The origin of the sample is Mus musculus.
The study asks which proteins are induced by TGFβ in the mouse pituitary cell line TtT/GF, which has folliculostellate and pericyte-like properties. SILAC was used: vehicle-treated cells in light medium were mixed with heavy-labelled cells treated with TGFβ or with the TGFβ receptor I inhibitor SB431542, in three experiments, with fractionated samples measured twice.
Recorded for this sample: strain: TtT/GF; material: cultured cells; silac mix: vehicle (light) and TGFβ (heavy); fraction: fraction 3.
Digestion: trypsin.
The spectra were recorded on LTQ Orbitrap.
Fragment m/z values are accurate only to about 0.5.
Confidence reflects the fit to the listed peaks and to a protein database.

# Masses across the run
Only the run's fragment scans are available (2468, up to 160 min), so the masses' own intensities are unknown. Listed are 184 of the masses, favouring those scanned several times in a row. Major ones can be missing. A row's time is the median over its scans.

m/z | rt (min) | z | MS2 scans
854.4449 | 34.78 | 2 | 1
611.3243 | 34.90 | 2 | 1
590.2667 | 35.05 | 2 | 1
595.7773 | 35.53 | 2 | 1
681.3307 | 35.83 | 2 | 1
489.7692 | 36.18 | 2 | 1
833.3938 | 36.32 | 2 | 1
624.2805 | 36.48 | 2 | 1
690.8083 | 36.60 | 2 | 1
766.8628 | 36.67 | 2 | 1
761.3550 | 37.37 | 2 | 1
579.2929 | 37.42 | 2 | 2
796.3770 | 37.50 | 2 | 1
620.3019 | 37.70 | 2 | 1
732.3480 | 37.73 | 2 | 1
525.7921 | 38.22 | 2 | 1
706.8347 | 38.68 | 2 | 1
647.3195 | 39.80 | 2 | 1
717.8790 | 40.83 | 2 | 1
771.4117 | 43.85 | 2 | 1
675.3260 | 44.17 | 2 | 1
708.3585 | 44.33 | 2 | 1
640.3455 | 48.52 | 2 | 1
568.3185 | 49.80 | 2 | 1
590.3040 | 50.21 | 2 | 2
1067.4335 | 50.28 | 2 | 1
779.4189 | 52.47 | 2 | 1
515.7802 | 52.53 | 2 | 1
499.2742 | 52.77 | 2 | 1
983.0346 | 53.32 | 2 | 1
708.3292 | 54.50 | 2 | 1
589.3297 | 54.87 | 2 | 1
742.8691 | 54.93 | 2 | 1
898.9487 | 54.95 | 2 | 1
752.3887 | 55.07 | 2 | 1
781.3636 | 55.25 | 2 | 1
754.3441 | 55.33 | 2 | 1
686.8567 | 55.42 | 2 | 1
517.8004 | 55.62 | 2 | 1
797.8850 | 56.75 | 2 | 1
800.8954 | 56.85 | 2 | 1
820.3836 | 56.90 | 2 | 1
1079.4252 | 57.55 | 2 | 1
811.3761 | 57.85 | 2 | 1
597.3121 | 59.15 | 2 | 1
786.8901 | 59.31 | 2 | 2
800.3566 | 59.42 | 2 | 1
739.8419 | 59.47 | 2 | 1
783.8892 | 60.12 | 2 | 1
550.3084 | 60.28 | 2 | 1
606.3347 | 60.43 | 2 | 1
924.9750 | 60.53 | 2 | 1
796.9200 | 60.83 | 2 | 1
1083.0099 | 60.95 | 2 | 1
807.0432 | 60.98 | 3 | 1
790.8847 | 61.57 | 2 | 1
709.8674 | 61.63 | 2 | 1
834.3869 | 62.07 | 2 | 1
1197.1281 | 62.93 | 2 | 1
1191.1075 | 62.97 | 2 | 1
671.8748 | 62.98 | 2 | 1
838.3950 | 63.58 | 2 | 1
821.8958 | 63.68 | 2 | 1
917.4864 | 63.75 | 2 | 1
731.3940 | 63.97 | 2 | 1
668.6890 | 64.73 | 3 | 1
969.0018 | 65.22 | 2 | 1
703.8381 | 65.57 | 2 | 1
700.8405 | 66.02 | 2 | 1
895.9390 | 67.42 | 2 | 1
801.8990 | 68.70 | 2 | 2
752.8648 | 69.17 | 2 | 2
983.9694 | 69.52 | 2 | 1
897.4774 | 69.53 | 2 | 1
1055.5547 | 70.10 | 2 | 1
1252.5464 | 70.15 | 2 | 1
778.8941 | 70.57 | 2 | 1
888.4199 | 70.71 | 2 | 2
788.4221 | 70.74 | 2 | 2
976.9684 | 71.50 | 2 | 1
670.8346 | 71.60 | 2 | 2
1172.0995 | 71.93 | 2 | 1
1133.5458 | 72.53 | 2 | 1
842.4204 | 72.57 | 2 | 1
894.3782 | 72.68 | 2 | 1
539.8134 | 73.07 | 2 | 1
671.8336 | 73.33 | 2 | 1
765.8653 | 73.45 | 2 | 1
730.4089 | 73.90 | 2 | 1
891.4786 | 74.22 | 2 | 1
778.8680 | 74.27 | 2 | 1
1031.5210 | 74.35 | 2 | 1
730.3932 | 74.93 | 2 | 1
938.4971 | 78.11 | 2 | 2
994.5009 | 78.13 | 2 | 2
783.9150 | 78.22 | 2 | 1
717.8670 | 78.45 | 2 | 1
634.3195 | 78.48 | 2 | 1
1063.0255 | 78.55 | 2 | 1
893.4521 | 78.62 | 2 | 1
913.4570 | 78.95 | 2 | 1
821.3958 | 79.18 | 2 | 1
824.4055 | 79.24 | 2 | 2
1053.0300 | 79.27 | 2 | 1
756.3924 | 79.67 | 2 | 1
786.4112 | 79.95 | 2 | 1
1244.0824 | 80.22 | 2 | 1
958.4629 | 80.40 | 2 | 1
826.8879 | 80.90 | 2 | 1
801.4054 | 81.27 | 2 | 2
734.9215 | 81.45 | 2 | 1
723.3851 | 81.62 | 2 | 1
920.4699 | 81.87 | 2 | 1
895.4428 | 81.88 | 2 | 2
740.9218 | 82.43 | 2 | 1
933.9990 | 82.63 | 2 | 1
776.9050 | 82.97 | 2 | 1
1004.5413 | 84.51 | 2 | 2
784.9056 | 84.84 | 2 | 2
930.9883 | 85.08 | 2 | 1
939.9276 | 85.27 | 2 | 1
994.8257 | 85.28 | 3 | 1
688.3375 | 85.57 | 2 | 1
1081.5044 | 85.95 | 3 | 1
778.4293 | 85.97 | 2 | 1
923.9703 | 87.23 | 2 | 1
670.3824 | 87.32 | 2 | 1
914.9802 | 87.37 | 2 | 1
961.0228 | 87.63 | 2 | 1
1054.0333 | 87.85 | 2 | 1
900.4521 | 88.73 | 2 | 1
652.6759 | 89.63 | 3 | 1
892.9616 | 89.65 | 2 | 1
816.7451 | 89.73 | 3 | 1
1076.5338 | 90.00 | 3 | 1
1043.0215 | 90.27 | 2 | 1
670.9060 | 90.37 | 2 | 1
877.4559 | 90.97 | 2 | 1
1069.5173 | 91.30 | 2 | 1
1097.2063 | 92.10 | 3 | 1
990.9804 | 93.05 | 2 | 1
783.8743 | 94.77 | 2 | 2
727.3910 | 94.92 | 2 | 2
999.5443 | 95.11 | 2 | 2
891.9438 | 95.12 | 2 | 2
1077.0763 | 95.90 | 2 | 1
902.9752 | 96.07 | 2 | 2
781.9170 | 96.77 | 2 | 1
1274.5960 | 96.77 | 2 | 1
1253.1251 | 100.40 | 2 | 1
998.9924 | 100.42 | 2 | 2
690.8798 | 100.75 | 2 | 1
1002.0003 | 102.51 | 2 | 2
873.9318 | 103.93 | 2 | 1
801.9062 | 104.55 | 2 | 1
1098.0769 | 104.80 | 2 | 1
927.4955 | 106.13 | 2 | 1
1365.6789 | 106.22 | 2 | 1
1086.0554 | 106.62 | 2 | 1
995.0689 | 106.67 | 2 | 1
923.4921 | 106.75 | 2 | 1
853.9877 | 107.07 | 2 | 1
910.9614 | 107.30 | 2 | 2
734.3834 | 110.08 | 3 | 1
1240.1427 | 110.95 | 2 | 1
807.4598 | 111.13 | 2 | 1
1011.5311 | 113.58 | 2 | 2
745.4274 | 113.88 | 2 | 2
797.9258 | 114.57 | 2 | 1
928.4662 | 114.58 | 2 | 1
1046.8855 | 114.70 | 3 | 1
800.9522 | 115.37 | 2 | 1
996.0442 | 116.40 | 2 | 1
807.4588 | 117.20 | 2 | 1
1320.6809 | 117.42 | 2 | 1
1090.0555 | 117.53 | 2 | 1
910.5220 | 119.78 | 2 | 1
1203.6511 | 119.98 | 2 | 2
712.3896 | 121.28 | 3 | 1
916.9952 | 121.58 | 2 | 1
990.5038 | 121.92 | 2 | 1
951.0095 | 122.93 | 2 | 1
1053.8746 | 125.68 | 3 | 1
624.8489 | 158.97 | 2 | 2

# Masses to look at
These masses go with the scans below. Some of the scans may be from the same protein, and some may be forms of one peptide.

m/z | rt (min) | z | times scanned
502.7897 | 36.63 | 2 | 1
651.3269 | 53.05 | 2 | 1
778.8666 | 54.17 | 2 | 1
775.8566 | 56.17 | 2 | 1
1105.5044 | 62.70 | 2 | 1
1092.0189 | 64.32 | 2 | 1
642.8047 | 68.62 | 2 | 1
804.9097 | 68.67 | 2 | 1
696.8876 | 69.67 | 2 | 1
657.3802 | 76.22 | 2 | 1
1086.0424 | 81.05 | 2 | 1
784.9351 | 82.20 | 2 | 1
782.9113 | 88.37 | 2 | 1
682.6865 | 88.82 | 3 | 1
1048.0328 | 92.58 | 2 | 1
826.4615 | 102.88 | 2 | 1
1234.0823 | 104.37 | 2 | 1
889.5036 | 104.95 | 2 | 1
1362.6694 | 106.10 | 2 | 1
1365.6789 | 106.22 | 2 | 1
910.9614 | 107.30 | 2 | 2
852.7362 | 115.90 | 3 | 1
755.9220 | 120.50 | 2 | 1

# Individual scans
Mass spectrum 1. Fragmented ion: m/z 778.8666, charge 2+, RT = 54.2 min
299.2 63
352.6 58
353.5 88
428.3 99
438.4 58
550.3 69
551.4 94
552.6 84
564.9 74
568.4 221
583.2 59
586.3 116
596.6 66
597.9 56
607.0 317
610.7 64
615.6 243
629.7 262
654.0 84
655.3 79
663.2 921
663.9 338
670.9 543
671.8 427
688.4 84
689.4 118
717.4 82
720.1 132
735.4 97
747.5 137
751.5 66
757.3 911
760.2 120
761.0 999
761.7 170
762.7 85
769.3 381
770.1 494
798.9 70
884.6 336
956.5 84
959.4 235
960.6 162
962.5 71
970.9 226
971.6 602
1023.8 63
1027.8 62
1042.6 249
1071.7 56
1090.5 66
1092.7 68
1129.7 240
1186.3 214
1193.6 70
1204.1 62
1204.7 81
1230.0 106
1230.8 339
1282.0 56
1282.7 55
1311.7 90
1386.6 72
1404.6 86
Annotated peaks: 299.2 a2 | 353.5 y3 | 428.3 b3 | 568.4 b5-H2O | 583.2 y5 | 586.3 b5 | 607.0 y12-H2O++ | 655.3 b6-H2O | 770.1 prec-H2O++ | 884.6 y8 | 956.5 b9-H2O | 971.6 y9 | 1042.6 y10 | 1129.7 y11 | 1204.7 b11 | 1230.8 y12 | 1386.6 b13-H2O | 1404.6 b13
Putative peptide: YYTSASGDEMVSLK[Label:13C(6)], almost certain
Protein: Heat shock protein HSP 90-alpha (Hsp90aa1, P07901)

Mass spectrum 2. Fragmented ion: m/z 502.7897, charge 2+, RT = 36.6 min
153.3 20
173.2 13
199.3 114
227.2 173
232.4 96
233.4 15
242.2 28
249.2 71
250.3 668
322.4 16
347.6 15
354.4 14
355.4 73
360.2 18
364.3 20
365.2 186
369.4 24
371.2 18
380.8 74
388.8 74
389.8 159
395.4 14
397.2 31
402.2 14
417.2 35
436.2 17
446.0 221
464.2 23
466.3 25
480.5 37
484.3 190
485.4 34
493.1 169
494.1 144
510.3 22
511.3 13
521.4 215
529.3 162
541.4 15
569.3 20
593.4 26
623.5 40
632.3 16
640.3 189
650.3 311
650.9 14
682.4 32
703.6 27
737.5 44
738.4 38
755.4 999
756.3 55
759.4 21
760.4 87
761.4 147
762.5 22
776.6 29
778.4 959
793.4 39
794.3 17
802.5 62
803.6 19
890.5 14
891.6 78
Annotated peaks: 153.3 y1 | 199.3 a2 | 227.2 b2 | 250.3 y2 | 355.4 b3 | 365.2 y3 | 389.8 y7++ | 464.2 y4 | 466.3 b4-H2O | 484.3 b4 | 485.4 b4 iso1 | 521.4 y5 | 623.5 b6-NH3 | 640.3 b6 | 650.3 y6 | 737.5 b7-H2O | 755.4 b7 | 756.3 b7 iso1 | 760.4 y7-H2O | 761.4 y7-NH3 | 762.5 y7-NH3 iso1 | 778.4 y7 | 891.6 y8
Putative peptide: ILQEGVDPK[Label:13C(6)], almost certain
Protein: Trifunctional enzyme subunit alpha, mitochondrial (Hadha, Q8BMS1)

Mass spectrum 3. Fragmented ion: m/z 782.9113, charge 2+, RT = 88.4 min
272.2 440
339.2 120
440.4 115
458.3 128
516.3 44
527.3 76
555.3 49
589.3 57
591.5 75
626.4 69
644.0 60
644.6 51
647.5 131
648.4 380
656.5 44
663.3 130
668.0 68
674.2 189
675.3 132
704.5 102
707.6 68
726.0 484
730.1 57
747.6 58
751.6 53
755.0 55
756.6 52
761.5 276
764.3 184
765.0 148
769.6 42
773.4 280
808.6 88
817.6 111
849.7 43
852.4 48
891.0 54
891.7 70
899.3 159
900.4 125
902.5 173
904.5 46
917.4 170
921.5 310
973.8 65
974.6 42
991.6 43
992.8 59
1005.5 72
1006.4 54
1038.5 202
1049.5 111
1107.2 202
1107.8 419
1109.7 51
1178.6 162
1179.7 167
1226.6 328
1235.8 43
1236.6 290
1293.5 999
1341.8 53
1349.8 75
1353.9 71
Annotated peaks: 339.2 y3 | 458.3 b4 | 626.4 b5-H2O | 648.4 y6 | 726.0 y12++ | 761.5 y7 | 904.5 y8-NH3 | 917.4 b7 | 921.5 y8 | 1107.8 y9 | 1226.6 b10 | 1236.6 y10 | 1349.8 y11
Putative peptide: NTLEWC[Carbamidomethyl]LPVIDAK[Label:13C(6)], almost certain
Protein: Coatomer subunit delta (Arcn1, Q5XJY5)

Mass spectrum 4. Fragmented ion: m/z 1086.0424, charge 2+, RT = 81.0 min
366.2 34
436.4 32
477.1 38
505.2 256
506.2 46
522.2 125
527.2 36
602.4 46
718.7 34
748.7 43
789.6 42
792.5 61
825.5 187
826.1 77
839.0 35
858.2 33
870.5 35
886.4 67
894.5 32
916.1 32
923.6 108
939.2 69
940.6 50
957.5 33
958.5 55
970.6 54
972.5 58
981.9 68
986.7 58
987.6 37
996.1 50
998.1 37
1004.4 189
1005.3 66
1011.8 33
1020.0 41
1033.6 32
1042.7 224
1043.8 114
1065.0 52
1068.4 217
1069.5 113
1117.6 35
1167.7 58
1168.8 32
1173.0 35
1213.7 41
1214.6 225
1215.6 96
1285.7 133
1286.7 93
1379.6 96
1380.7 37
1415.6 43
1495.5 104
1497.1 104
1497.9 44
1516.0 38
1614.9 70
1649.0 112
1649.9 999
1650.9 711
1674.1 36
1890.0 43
Annotated peaks: 505.2 b6-NH3 | 506.2 b6-NH3 iso1 | 522.2 b6 | 602.4 b7-NH3 | 792.5 y6 | 825.5 y15++ | 886.4 b10 | 923.6 y17++ | 940.6 b11-NH3 | 957.5 b11 | 1004.4 y8 | 1005.3 y8 iso1 | 1117.6 y9 | 1167.7 b13 | 1168.8 b13 iso1 | 1214.6 y10 | 1215.6 y10 iso1 | 1285.7 y11 | 1286.7 y11 iso1 | 1379.6 b15 | 1495.5 y13 | 1649.9 y15 | 1650.9 y15 iso1 | 1890.0 b19
Putative peptide: GPGNPVPGPLAPLPDYMSEEK[Label:13C(6)], almost certain
Protein: Pre-mRNA-processing-splicing factor 8 (Prpf8, Q99PV0)

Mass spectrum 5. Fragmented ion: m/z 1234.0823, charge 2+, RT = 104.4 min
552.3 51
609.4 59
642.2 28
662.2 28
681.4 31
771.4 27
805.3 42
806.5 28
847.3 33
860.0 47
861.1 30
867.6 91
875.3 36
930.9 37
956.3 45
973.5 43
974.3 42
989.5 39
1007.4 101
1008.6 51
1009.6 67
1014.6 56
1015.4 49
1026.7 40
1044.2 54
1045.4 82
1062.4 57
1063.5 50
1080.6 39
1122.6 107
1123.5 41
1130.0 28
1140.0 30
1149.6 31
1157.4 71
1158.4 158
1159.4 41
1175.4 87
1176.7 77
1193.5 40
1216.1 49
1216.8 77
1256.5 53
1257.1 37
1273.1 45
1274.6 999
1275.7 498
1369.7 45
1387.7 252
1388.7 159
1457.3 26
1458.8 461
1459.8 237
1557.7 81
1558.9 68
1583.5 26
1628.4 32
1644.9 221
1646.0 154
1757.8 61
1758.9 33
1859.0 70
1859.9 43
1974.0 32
Annotated peaks: 552.3 y4 | 609.4 b5 | 681.4 y5 | 805.3 b7-H2O | 867.6 y6 | 1009.6 b9 | 1014.6 y7 | 1062.4 b10-H2O | 1080.6 b10 | 1158.4 b19++ | 1175.4 b11-H2O | 1176.7 b11-NH3 | 1193.5 b11 | 1274.6 y9 | 1275.7 y9 iso1 | 1369.7 y10-H2O | 1387.7 y10 | 1388.7 y10 iso1 | 1458.8 y11 | 1459.8 y11 iso1 | 1557.7 y12 | 1558.9 y12 iso1 | 1644.9 y13 | 1646.0 y13 iso1 | 1757.8 y14 | 1859.0 y15 | 1859.9 y15 iso1 | 1974.0 y16
Putative peptide: YSNEDTLSVALPYFWEHFDK[Label:13C(6)], almost certain
Protein: Elongation factor 1-gamma (Eef1g, Q9D8N0)

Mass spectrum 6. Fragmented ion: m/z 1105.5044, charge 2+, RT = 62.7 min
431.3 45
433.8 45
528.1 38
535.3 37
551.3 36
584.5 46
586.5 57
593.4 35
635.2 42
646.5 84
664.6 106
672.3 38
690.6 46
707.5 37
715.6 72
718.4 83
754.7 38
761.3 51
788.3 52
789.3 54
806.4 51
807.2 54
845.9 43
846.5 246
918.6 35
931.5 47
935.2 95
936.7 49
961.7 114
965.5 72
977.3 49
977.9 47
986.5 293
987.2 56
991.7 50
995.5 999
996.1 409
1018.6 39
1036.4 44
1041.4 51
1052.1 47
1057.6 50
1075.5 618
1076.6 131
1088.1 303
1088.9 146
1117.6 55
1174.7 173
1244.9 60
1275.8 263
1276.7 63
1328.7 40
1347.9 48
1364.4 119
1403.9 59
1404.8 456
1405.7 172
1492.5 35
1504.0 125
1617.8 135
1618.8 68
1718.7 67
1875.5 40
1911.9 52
Annotated peaks: 431.3 y3 | 593.4 b6 | 707.5 b7 | 718.4 y6 | 788.3 b8-H2O | 806.4 b8 | 846.5 y8 | 918.6 b9-NH3 | 935.2 b9 | 961.7 y9 | 986.5 y19-H2O++ | 995.5 y19++ | 1018.6 b10-H2O | 1036.4 b10 | 1057.6 y10-H2O | 1075.5 y10 | 1076.6 y10 iso1 | 1117.6 b11-H2O | 1174.7 y11 | 1275.8 y12 | 1276.7 y12 iso1 | 1364.4 b13 | 1404.8 y13 | 1405.7 y13 iso1 | 1492.5 b15 | 1504.0 y14 | 1617.8 y15 | 1618.8 y15 iso1 | 1718.7 y16
Putative peptide: GYPSSTNVETVNDGAESAMFK[Label:13C(6)], almost certain
Protein: Advillin (Avil, O88398)

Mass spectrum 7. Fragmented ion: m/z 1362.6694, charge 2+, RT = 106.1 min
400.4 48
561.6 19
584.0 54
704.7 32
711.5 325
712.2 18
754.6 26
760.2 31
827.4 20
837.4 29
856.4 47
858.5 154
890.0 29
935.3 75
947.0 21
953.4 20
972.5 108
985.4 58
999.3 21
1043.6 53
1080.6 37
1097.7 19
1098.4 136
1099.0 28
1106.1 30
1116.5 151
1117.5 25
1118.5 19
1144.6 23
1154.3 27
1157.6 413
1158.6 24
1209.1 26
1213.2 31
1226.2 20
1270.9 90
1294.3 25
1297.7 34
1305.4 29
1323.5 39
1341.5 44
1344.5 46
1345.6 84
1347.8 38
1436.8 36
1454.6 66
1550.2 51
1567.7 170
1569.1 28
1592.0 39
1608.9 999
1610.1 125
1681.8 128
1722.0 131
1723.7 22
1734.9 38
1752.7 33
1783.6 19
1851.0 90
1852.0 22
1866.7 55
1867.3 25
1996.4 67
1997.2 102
Annotated peaks: 400.4 y3 | 711.5 y6 | 856.4 b7-H2O | 858.5 y7 | 972.5 y8 | 985.4 b8-H2O | 1043.6 y9 | 1098.4 b9-H2O | 1116.5 b9 | 1117.5 b9 iso1 | 1157.6 y10 | 1158.6 y10 iso1 | 1323.5 b11-H2O | 1341.5 b11 | 1436.8 b12-H2O | 1454.6 b12 | 1567.7 b13 | 1592.0 y14-NH3 | 1608.9 y14 | 1610.1 y14 iso1 | 1681.8 b14 | 1722.0 y15 | 1734.9 b15-H2O | 1851.0 y16 | 1852.0 y16 iso1
Putative peptide: MYSYVTEELPQLINANFPVDPQR, almost certain
Protein: S-formylglutathione hydrolase (Esd, Q9R0P3)

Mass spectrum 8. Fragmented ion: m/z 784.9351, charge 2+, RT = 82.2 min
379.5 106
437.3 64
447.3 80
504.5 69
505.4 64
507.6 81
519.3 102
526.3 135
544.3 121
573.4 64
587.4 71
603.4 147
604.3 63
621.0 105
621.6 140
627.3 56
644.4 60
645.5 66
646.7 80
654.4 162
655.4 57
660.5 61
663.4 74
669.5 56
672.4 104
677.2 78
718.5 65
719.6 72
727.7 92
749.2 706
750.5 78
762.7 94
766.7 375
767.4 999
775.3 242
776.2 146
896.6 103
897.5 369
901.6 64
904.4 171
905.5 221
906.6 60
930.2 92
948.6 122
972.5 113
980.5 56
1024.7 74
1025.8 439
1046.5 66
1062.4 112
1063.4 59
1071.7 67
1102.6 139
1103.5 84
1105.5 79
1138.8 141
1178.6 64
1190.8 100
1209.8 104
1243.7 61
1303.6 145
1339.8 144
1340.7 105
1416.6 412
Annotated peaks: 379.5 y3 | 526.3 b5-H2O | 544.3 b5 | 603.4 y5-H2O | 604.3 y5-H2O iso1 | 621.6 y5 | 644.4 a6 | 654.4 b6-H2O | 672.4 b6 | 767.4 b7-H2O or y6-NH3 | 897.5 y7 | 948.6 b8 | 1025.8 y8 | 1062.4 b9 | 1063.4 b9 iso1 | 1138.8 y9 | 1190.8 b10 | 1209.8 y10 | 1303.6 b11 | 1416.6 b12
Putative peptide: TEEALQLYNQIIK[Label:13C(6)], almost certain
Protein: Signal recognition particle subunit SRP72 (Srp72, F8VQC1)

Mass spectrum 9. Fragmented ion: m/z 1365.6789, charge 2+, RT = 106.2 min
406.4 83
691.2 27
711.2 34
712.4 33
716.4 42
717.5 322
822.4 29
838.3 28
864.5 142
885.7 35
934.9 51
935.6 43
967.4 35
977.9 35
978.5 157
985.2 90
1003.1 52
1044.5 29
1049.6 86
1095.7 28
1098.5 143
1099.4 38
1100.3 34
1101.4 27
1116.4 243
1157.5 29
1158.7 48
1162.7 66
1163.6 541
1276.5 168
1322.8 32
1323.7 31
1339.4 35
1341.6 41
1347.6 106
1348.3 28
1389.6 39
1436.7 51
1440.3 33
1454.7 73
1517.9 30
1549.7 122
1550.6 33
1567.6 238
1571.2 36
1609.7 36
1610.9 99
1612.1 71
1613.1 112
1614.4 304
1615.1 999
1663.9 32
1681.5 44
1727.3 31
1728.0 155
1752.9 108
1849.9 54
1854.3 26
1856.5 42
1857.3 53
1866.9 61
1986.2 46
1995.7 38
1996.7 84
Compared with scan 7, this peptide measures about 6.02 Da heavier. Shared peaks include that scan's b9, b11, b12 and b13. Moved by the same mass: scan 7's y3 to 406.4, y6 to 717.5, y7 to 864.5, y8 to 978.5, y9 to 1049.6.
Annotated peaks: 406.4 y3 | 717.5 y6 | 864.5 y7 | 978.5 y8 | 1049.6 y9 | 1098.5 b9-H2O | 1099.4 b9-H2O iso1 | 1116.4 b9 | 1163.6 y10 | 1276.5 y11 | 1341.6 b11 | 1389.6 y12 | 1436.7 b12-H2O | 1454.7 b12 | 1517.9 y13 | 1549.7 b13-H2O | 1567.6 b13 | 1615.1 y14 | 1663.9 b14-H2O | 1728.0 y15 | 1752.9 b15 | 1849.9 b16-NH3 | 1866.9 b16 | 1986.2 y17
Putative peptide: MYSYVTEELPQLINANFPVDPQR[Label:13C(6)], almost certain
Protein: S-formylglutathione hydrolase (Esd, Q9R0P3)

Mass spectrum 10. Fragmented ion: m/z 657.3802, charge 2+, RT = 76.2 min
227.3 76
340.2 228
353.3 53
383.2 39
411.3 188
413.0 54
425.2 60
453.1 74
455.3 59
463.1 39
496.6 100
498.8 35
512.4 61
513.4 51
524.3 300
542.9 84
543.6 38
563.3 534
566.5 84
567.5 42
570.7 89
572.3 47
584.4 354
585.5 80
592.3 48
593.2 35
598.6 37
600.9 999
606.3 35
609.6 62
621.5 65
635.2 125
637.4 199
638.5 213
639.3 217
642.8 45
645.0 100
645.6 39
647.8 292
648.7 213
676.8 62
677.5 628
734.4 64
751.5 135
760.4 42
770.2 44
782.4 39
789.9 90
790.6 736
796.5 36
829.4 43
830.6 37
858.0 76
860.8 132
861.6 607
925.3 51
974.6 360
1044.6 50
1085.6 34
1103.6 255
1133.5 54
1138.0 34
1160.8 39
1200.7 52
Annotated peaks: 340.2 b3 | 353.3 y3 | 425.2 a4 | 524.3 b5 | 563.3 y5 | 600.9 y11++ | 637.4 b6 | 677.5 y6 | 734.4 b7-NH3 | 751.5 b7 | 790.6 y7 | 861.6 y8 | 974.6 y9 | 1085.6 y10-H2O | 1103.6 y10 | 1133.5 b11 | 1200.7 y11
Putative peptide: IPELAINPLGDR[Label:13C(6)], almost certain
Protein: Calcineurin B homologous protein 1 (Chp1, P61022)

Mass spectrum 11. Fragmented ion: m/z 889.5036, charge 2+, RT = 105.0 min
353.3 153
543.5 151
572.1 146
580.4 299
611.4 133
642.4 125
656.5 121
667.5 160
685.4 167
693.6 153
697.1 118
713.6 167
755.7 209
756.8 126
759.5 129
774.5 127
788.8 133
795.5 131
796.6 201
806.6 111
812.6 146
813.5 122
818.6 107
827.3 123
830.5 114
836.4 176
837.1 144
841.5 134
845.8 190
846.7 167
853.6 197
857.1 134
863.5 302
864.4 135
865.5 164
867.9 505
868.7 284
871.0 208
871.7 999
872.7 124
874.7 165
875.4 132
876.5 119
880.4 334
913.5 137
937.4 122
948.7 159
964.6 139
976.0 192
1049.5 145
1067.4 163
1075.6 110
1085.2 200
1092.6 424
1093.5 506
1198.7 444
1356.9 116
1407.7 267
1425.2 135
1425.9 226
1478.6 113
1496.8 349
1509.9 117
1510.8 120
Annotated peaks: 353.3 y3 | 580.4 y5 | 685.4 b6 | 806.6 y7 | 863.5 y8 | 864.4 y8 iso1 | 880.4 prec-H2O++ | 964.6 y9 | 1075.6 y10-H2O | 1093.5 y10 | 1198.7 b11 | 1425.9 b13 | 1496.8 b14
Putative peptide: TVEELLETGLIQVATR[Label:13C(6)], almost certain
Protein: Kinectin (Ktn1, Q61595)

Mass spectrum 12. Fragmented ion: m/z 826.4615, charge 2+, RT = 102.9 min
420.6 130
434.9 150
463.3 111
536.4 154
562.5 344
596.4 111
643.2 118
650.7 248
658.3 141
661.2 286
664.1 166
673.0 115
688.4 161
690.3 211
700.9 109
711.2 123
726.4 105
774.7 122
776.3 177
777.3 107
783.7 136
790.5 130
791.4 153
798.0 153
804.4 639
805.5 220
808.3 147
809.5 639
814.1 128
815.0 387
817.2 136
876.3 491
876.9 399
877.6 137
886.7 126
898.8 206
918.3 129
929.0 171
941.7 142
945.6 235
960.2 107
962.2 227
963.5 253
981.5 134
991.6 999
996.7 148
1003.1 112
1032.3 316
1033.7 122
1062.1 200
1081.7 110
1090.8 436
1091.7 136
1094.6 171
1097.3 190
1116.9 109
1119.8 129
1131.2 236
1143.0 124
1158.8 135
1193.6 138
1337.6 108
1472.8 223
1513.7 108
Annotated peaks: 463.3 b4 | 562.5 b5 | 643.2 b6-H2O | 661.2 b6 | 690.3 y6 | 776.3 b7 | 777.3 b7 iso1 | 876.3 y7 | 962.2 b8 | 991.6 y8 | 1090.8 y9 | 1091.7 y9 iso1
Putative peptide: AYDLVVDWPVTLVR[Label:13C(6)], almost certain
Protein: NADH dehydrogenase [ubiquinone] 1 beta subcomplex subunit 10 (Ndufb10, Q9DCS9)

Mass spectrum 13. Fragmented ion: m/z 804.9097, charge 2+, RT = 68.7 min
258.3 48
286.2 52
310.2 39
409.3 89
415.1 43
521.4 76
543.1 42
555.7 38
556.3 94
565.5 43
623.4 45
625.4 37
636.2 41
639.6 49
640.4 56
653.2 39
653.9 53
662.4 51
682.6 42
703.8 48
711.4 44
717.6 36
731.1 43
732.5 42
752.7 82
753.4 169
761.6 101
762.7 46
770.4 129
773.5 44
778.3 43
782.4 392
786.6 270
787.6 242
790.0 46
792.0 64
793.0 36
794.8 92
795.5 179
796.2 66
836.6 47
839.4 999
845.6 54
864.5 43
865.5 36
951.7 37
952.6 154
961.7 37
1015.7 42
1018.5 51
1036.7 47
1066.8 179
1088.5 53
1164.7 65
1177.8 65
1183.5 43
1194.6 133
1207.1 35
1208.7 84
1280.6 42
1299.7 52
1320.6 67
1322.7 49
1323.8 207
Annotated peaks: 258.3 a2 | 286.2 b2 | 310.2 y2 | 409.3 y3 | 556.3 y4 | 640.4 b5-NH3 | 662.4 y11++ | 753.4 b6-NH3 | 770.4 b6 | 782.4 y6 | 839.4 y7 | 952.6 y8 | 1066.8 y9 | 1194.6 y10 | 1299.7 b11 | 1323.8 y11
Putative peptide: WVEQNLGPEFVER[Label:13C(6)], almost certain
Protein: 5'(3')-deoxyribonucleotidase, cytosolic type (Nt5c, Q9JM14)

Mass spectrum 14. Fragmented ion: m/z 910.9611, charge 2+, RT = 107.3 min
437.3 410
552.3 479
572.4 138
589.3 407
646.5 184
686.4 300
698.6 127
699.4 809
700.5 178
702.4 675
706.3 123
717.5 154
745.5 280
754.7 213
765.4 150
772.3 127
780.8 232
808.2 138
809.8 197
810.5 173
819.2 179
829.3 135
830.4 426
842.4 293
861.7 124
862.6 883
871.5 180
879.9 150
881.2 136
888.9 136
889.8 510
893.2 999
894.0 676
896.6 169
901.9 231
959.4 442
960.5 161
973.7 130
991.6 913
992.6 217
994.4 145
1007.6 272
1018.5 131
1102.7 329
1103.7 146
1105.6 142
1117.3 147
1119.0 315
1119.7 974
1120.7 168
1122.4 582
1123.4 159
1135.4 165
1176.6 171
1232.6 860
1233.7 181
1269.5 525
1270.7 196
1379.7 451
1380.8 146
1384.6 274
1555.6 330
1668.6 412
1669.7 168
Annotated peaks: -
Putative peptide: unidentified

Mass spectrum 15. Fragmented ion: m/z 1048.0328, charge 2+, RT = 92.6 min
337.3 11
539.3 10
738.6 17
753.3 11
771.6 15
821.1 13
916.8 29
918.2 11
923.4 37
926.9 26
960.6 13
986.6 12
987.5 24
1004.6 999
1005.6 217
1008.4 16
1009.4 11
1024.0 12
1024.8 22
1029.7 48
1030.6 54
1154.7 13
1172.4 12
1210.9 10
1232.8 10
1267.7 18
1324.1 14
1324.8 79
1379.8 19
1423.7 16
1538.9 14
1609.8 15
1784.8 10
Annotated peaks: 738.6 y8 | 923.4 y10 | 926.9 y19++ | 1024.8 y11 | 1324.8 y14
Putative peptide: EIGWADVGGWTGQGGSILGTK[Label:13C(6)], highly likely
Protein: ATP-dependent 6-phosphofructokinase, platelet type (Pfkp, Q9WUA3)

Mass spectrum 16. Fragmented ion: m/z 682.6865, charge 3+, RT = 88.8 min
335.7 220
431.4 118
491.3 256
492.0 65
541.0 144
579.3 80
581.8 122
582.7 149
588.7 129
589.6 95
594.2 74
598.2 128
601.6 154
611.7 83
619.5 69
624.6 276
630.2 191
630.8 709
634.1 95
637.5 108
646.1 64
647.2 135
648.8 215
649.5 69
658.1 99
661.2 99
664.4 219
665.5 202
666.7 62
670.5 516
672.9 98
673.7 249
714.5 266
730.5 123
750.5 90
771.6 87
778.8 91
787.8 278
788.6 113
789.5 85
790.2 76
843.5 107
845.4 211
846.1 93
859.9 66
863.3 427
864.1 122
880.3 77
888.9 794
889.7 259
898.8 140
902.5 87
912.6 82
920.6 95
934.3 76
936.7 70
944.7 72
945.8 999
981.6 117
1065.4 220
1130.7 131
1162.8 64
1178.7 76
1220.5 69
Annotated peaks: 335.7 y6++ | 491.3 y9++ | 541.0 y10++ | 581.8 b11++ | 598.2 y11++ | 619.5 b6 | 630.8 y17+++ | 648.8 y12++ | 670.5 y6 | 714.5 y13++ | 750.5 b7 | 845.4 y15++ | 888.9 y16++ | 936.7 y17-H2O++ | 945.8 y17++ | 981.6 y9 | 1065.4 b10 | 1162.8 b11 | 1178.7 y11-NH3
Putative peptide: GVLSDFMTDVPVDPGVVHR[Label:13C(6)], almost certain
Protein: Tumor protein D54 (Tpd52l2, Q9CYZ2)

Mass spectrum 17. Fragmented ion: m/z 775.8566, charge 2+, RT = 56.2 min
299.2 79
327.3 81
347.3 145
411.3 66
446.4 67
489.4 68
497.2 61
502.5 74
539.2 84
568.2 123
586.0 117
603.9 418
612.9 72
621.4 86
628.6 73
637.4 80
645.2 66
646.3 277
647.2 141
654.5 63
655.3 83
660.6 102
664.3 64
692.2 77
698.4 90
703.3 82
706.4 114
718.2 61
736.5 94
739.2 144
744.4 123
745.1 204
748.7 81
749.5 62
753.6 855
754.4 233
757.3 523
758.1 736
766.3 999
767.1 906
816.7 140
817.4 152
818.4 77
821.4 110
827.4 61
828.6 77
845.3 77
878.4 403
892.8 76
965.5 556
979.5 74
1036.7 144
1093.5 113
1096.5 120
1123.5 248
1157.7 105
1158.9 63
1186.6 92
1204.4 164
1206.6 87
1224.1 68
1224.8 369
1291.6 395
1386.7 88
Relative to scan 1, this peptide measures about 6.02 Da lighter. The peaks in common include scan 1's b5 and b11. Moved by the same mass: scan 1's y3 to 347.3, y8 to 878.4, y9 to 965.5, y10 to 1036.7, y11 to 1123.5.
Annotated peaks: 299.2 a2 | 327.3 b2 | 347.3 y3 | 446.4 y4 | 497.2 b4-H2O | 568.2 b5-H2O | 586.0 b5 | 603.9 y12-H2O++ | 612.9 y12++ | 645.2 a6 | 655.3 b6-H2O | 706.4 y6 | 821.4 y7 | 827.4 b8-H2O | 845.3 b8 | 878.4 y8 | 965.5 y9 | 1036.7 y10 | 1123.5 y11 | 1186.6 b11-H2O | 1204.4 b11 | 1206.6 y12-H2O | 1224.8 y12 | 1291.6 b12 | 1386.7 b13-H2O
Putative peptide: YYTSASGDEMVSLK, almost certain
Protein: Heat shock protein HSP 90-alpha (Hsp90aa1, P07901)

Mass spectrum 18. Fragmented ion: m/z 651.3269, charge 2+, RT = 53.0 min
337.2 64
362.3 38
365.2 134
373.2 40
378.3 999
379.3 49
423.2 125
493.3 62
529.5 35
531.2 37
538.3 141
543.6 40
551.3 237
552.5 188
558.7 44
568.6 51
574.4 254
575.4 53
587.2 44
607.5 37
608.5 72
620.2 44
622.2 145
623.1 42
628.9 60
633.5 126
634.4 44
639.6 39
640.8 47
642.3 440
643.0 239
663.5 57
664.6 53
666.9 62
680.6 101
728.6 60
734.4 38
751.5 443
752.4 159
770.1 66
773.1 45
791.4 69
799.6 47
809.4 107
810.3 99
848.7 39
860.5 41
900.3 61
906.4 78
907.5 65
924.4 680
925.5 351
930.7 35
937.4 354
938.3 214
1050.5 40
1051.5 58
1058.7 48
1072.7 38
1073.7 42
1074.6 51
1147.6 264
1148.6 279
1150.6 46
Annotated peaks: 337.2 a4 | 365.2 b4 | 378.3 y4 | 379.3 y4 iso1 | 493.3 y5 | 551.3 b5 | 574.4 y10++ | 622.2 y6 | 623.1 y6 iso1 | 642.3 prec-H2O++ | 734.4 y7-NH3 | 751.5 y7 | 752.4 y7 iso1 | 791.4 b7-H2O | 809.4 b7 | 906.4 b8-H2O | 924.4 b8 | 925.5 b8 iso1 | 937.4 y8 | 938.3 y8 iso1 | 1050.5 y9 | 1147.6 y10
Putative peptide: GPPLWEEDPGAK[Label:13C(6)], almost certain
Protein: Protein disulfide-isomerase A5 (Pdia5, Q921X9)

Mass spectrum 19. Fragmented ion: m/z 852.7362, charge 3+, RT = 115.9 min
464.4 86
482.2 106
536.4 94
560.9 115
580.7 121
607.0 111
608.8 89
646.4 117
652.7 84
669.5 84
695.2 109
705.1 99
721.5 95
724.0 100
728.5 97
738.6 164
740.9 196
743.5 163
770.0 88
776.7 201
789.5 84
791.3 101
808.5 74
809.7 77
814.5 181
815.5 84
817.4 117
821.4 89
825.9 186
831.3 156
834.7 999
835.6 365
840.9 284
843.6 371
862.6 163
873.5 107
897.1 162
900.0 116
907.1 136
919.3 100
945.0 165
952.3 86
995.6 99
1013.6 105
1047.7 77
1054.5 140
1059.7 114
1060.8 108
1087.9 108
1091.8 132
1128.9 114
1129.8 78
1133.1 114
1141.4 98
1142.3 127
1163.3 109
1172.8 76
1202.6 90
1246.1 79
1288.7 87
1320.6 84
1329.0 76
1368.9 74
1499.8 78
Annotated peaks: 464.4 y4-H2O | 482.2 y4 | 536.4 b4 | 743.5 y7 | 814.5 y8 | 815.5 y8 iso1 | 817.4 b7-H2O | 919.3 y17++ | 1142.3 y21++ | 1202.6 b22++ | 1368.9 b11 | 1499.8 b12
Putative peptide: LC[Carbamidomethyl]YVALDFEQEMATAASSSSLEK[Label:13C(6)], almost certain
Protein: Actin, cytoplasmic 2 (Actg1, P63260) (or a close relative)

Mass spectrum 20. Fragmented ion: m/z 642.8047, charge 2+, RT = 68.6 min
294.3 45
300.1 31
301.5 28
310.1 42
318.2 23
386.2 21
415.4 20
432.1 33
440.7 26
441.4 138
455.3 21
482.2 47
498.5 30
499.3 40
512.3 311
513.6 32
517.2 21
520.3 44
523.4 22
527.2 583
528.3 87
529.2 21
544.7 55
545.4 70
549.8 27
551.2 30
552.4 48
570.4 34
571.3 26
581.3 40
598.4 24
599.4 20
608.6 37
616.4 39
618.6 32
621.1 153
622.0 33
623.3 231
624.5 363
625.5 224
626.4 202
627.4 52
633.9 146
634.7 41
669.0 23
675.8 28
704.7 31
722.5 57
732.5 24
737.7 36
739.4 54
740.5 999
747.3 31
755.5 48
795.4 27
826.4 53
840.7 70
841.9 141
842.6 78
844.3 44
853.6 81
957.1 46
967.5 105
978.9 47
Annotated peaks: 300.1 b3-H2O | 318.2 b3 | 415.4 b4-NH3 | 441.4 y3 | 512.3 y4 | 527.2 b5-H2O | 528.3 b5-H2O iso1 | 545.4 b5 | 616.4 a6 | 633.9 prec-H2O++ | 722.5 y6-H2O | 740.5 y6 | 755.5 b7-H2O | 853.6 y7 | 967.5 y8
Putative peptide: EGMNIVEAMER[Label:13C(6)], almost certain
Protein: Peptidyl-prolyl cis-trans isomerase A (Ppia, P17742)

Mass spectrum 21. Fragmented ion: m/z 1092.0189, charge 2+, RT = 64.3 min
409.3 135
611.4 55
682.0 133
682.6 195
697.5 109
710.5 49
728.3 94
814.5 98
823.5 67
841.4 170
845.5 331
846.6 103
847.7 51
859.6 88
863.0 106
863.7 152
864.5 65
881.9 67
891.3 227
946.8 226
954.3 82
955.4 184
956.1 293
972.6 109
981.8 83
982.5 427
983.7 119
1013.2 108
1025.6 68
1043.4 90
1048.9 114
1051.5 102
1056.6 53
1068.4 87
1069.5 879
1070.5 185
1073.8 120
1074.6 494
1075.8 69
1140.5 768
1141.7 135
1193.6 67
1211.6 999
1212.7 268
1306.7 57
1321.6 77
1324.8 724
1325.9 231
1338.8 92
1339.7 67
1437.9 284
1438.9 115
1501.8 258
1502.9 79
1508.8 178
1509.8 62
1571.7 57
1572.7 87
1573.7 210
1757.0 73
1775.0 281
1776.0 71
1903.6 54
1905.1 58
Annotated peaks: 409.3 y3 | 611.4 y5 | 682.6 y6 | 710.5 y13-H2O++ | 728.3 b8-H2O | 841.4 b9-H2O | 845.5 y7 | 846.6 y7 iso1 | 859.6 b9 | 881.9 y17-H2O++ | 891.3 y17++ | 946.8 y18-H2O++ | 955.4 b10-NH3 or y18++ | 972.6 b10 | 982.5 y8 | 983.7 y8 iso1 | 1013.2 y19++ | 1025.6 b11-H2O | 1043.4 b11 | 1048.9 y20++ | 1051.5 y9-H2O | 1069.5 y9 | 1070.5 y9 iso1 | 1140.5 y10 | 1141.7 y10 iso1 | 1193.6 y11-H2O | 1211.6 y11 | 1212.7 y11 iso1 | 1306.7 y12-H2O | 1321.6 b14-NH3 | 1324.8 y12 | 1325.9 y12 iso1 | 1338.8 b14 | 1339.7 b14 iso1 | 1437.9 y13 | 1438.9 y13 iso1 | 1501.8 b15 | 1502.9 b15 iso1 | 1508.8 y14 | 1509.8 y14 iso1 | 1572.7 b16 | 1757.0 b18-H2O | 1775.0 b18 | 1776.0 b18 iso1
Putative peptide: SADESGQALLAASHYASDEVR[Label:13C(6)], almost certain
Protein: Spectrin alpha chain, non-erythrocytic 1 (Sptan1, P16546)

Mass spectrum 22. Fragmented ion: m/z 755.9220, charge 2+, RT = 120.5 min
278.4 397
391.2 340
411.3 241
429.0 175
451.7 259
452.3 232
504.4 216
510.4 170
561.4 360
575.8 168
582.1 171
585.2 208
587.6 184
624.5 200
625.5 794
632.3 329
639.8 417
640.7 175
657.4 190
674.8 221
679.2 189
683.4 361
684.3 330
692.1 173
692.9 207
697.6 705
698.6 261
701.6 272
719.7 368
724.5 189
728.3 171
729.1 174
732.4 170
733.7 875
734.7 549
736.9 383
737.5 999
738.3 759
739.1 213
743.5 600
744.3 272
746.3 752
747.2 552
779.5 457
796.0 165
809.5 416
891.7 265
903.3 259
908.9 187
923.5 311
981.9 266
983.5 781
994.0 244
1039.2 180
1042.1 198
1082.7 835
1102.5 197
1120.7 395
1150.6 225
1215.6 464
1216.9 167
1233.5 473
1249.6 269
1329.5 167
Annotated peaks: 278.4 y2 | 391.2 y3 | 411.3 b4-H2O | 429.0 b4 | 504.4 y4 | 510.4 b5-H2O | 561.4 y5 | 585.2 b6 | 632.3 y6 | 732.4 b7 | 779.5 y7 | 983.5 y9 | 1082.7 y10 | 1102.5 b11-H2O | 1120.7 b11 | 1215.6 b12-H2O | 1233.5 b12
Putative peptide: EEGIVGFFAGLIPR[Label:13C(6)], almost certain
Protein: Mitochondrial carrier homolog 2 (Mtch2, Q791V5)

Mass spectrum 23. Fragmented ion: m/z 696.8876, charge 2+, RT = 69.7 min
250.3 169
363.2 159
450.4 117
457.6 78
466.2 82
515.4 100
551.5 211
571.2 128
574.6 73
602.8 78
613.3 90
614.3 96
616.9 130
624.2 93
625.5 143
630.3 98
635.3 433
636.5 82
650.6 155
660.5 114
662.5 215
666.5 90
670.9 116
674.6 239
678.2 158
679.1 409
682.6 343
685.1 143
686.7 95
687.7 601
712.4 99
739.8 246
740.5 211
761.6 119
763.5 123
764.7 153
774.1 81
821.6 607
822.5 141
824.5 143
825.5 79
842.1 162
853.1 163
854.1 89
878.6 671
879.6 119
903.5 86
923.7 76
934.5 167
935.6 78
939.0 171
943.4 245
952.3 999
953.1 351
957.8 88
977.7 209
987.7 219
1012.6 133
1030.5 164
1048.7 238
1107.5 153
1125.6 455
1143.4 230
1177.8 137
Annotated peaks: 250.3 y2 | 363.2 y3 | 450.4 y4 | 515.4 b5 | 551.5 y5 | 613.3 b6-NH3 | 630.3 b6 | 650.6 y6 | 687.7 prec-H2O++ | 763.5 y7 | 824.5 b8-H2O | 878.6 y8 | 879.6 y8 iso1 | 943.4 b9 | 977.7 y9 | 1012.6 b10-H2O | 1030.5 b10 | 1048.7 y10 | 1125.6 b11-H2O | 1177.8 y11
Putative peptide: NTEAVDLVTSLPK[Label:13C(6)], almost certain
Protein: Large ribosomal subunit protein bL27m (Mrpl27, Q99N92)

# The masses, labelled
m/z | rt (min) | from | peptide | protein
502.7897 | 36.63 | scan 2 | ILQEGVDPK[Label:13C(6)] | Hadha
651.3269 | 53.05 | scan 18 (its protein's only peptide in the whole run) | GPPLWEEDPGAK[Label:13C(6)] | Pdia5 (rests on one peptide)
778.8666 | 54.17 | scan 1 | YYTSASGDEMVSLK[Label:13C(6)] | Hsp90aa1
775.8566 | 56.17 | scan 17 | YYTSASGDEMVSLK | Hsp90aa1
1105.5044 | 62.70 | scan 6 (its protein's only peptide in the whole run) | GYPSSTNVETVNDGAESAMFK[Label:13C(6)] | Avil (rests on one peptide)
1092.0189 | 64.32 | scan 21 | SADESGQALLAASHYASDEVR[Label:13C(6)] | Sptan1
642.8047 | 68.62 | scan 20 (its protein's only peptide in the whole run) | EGMNIVEAMER[Label:13C(6)] | Ppia (rests on one peptide)
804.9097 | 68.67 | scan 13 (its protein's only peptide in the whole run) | WVEQNLGPEFVER[Label:13C(6)] | Nt5c (rests on one peptide)
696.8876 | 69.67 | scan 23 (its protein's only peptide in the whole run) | NTEAVDLVTSLPK[Label:13C(6)] | Mrpl27 (rests on one peptide)
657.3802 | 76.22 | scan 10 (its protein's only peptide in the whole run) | IPELAINPLGDR[Label:13C(6)] | Chp1 (rests on one peptide)
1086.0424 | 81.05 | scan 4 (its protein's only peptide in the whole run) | GPGNPVPGPLAPLPDYMSEEK[Label:13C(6)] | Prpf8 (rests on one peptide)
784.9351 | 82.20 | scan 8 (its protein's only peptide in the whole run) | TEEALQLYNQIIK[Label:13C(6)] | Srp72 (rests on one peptide)
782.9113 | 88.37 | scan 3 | NTLEWC[Carbamidomethyl]LPVIDAK[Label:13C(6)] | Arcn1
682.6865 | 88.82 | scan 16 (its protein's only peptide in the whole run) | GVLSDFMTDVPVDPGVVHR[Label:13C(6)] | Tpd52l2 (rests on one peptide)
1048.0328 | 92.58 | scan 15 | EIGWADVGGWTGQGGSILGTK[Label:13C(6)] | Pfkp
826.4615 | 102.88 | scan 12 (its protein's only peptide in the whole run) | AYDLVVDWPVTLVR[Label:13C(6)] | Ndufb10 (rests on one peptide)
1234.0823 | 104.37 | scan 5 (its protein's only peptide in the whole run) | YSNEDTLSVALPYFWEHFDK[Label:13C(6)] | Eef1g (rests on one peptide)
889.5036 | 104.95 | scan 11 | TVEELLETGLIQVATR[Label:13C(6)] | Ktn1
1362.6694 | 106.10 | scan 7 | MYSYVTEELPQLINANFPVDPQR | Esd
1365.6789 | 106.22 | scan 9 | MYSYVTEELPQLINANFPVDPQR[Label:13C(6)] | Esd
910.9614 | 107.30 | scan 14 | unknown | -
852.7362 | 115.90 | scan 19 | LC[Carbamidomethyl]YVALDFEQEMATAASSSSLEK[Label:13C(6)] | Actg1 (or a close relative)
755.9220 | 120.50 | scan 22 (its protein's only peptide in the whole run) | EEGIVGFFAGLIPR[Label:13C(6)] | Mtch2 (rests on one peptide)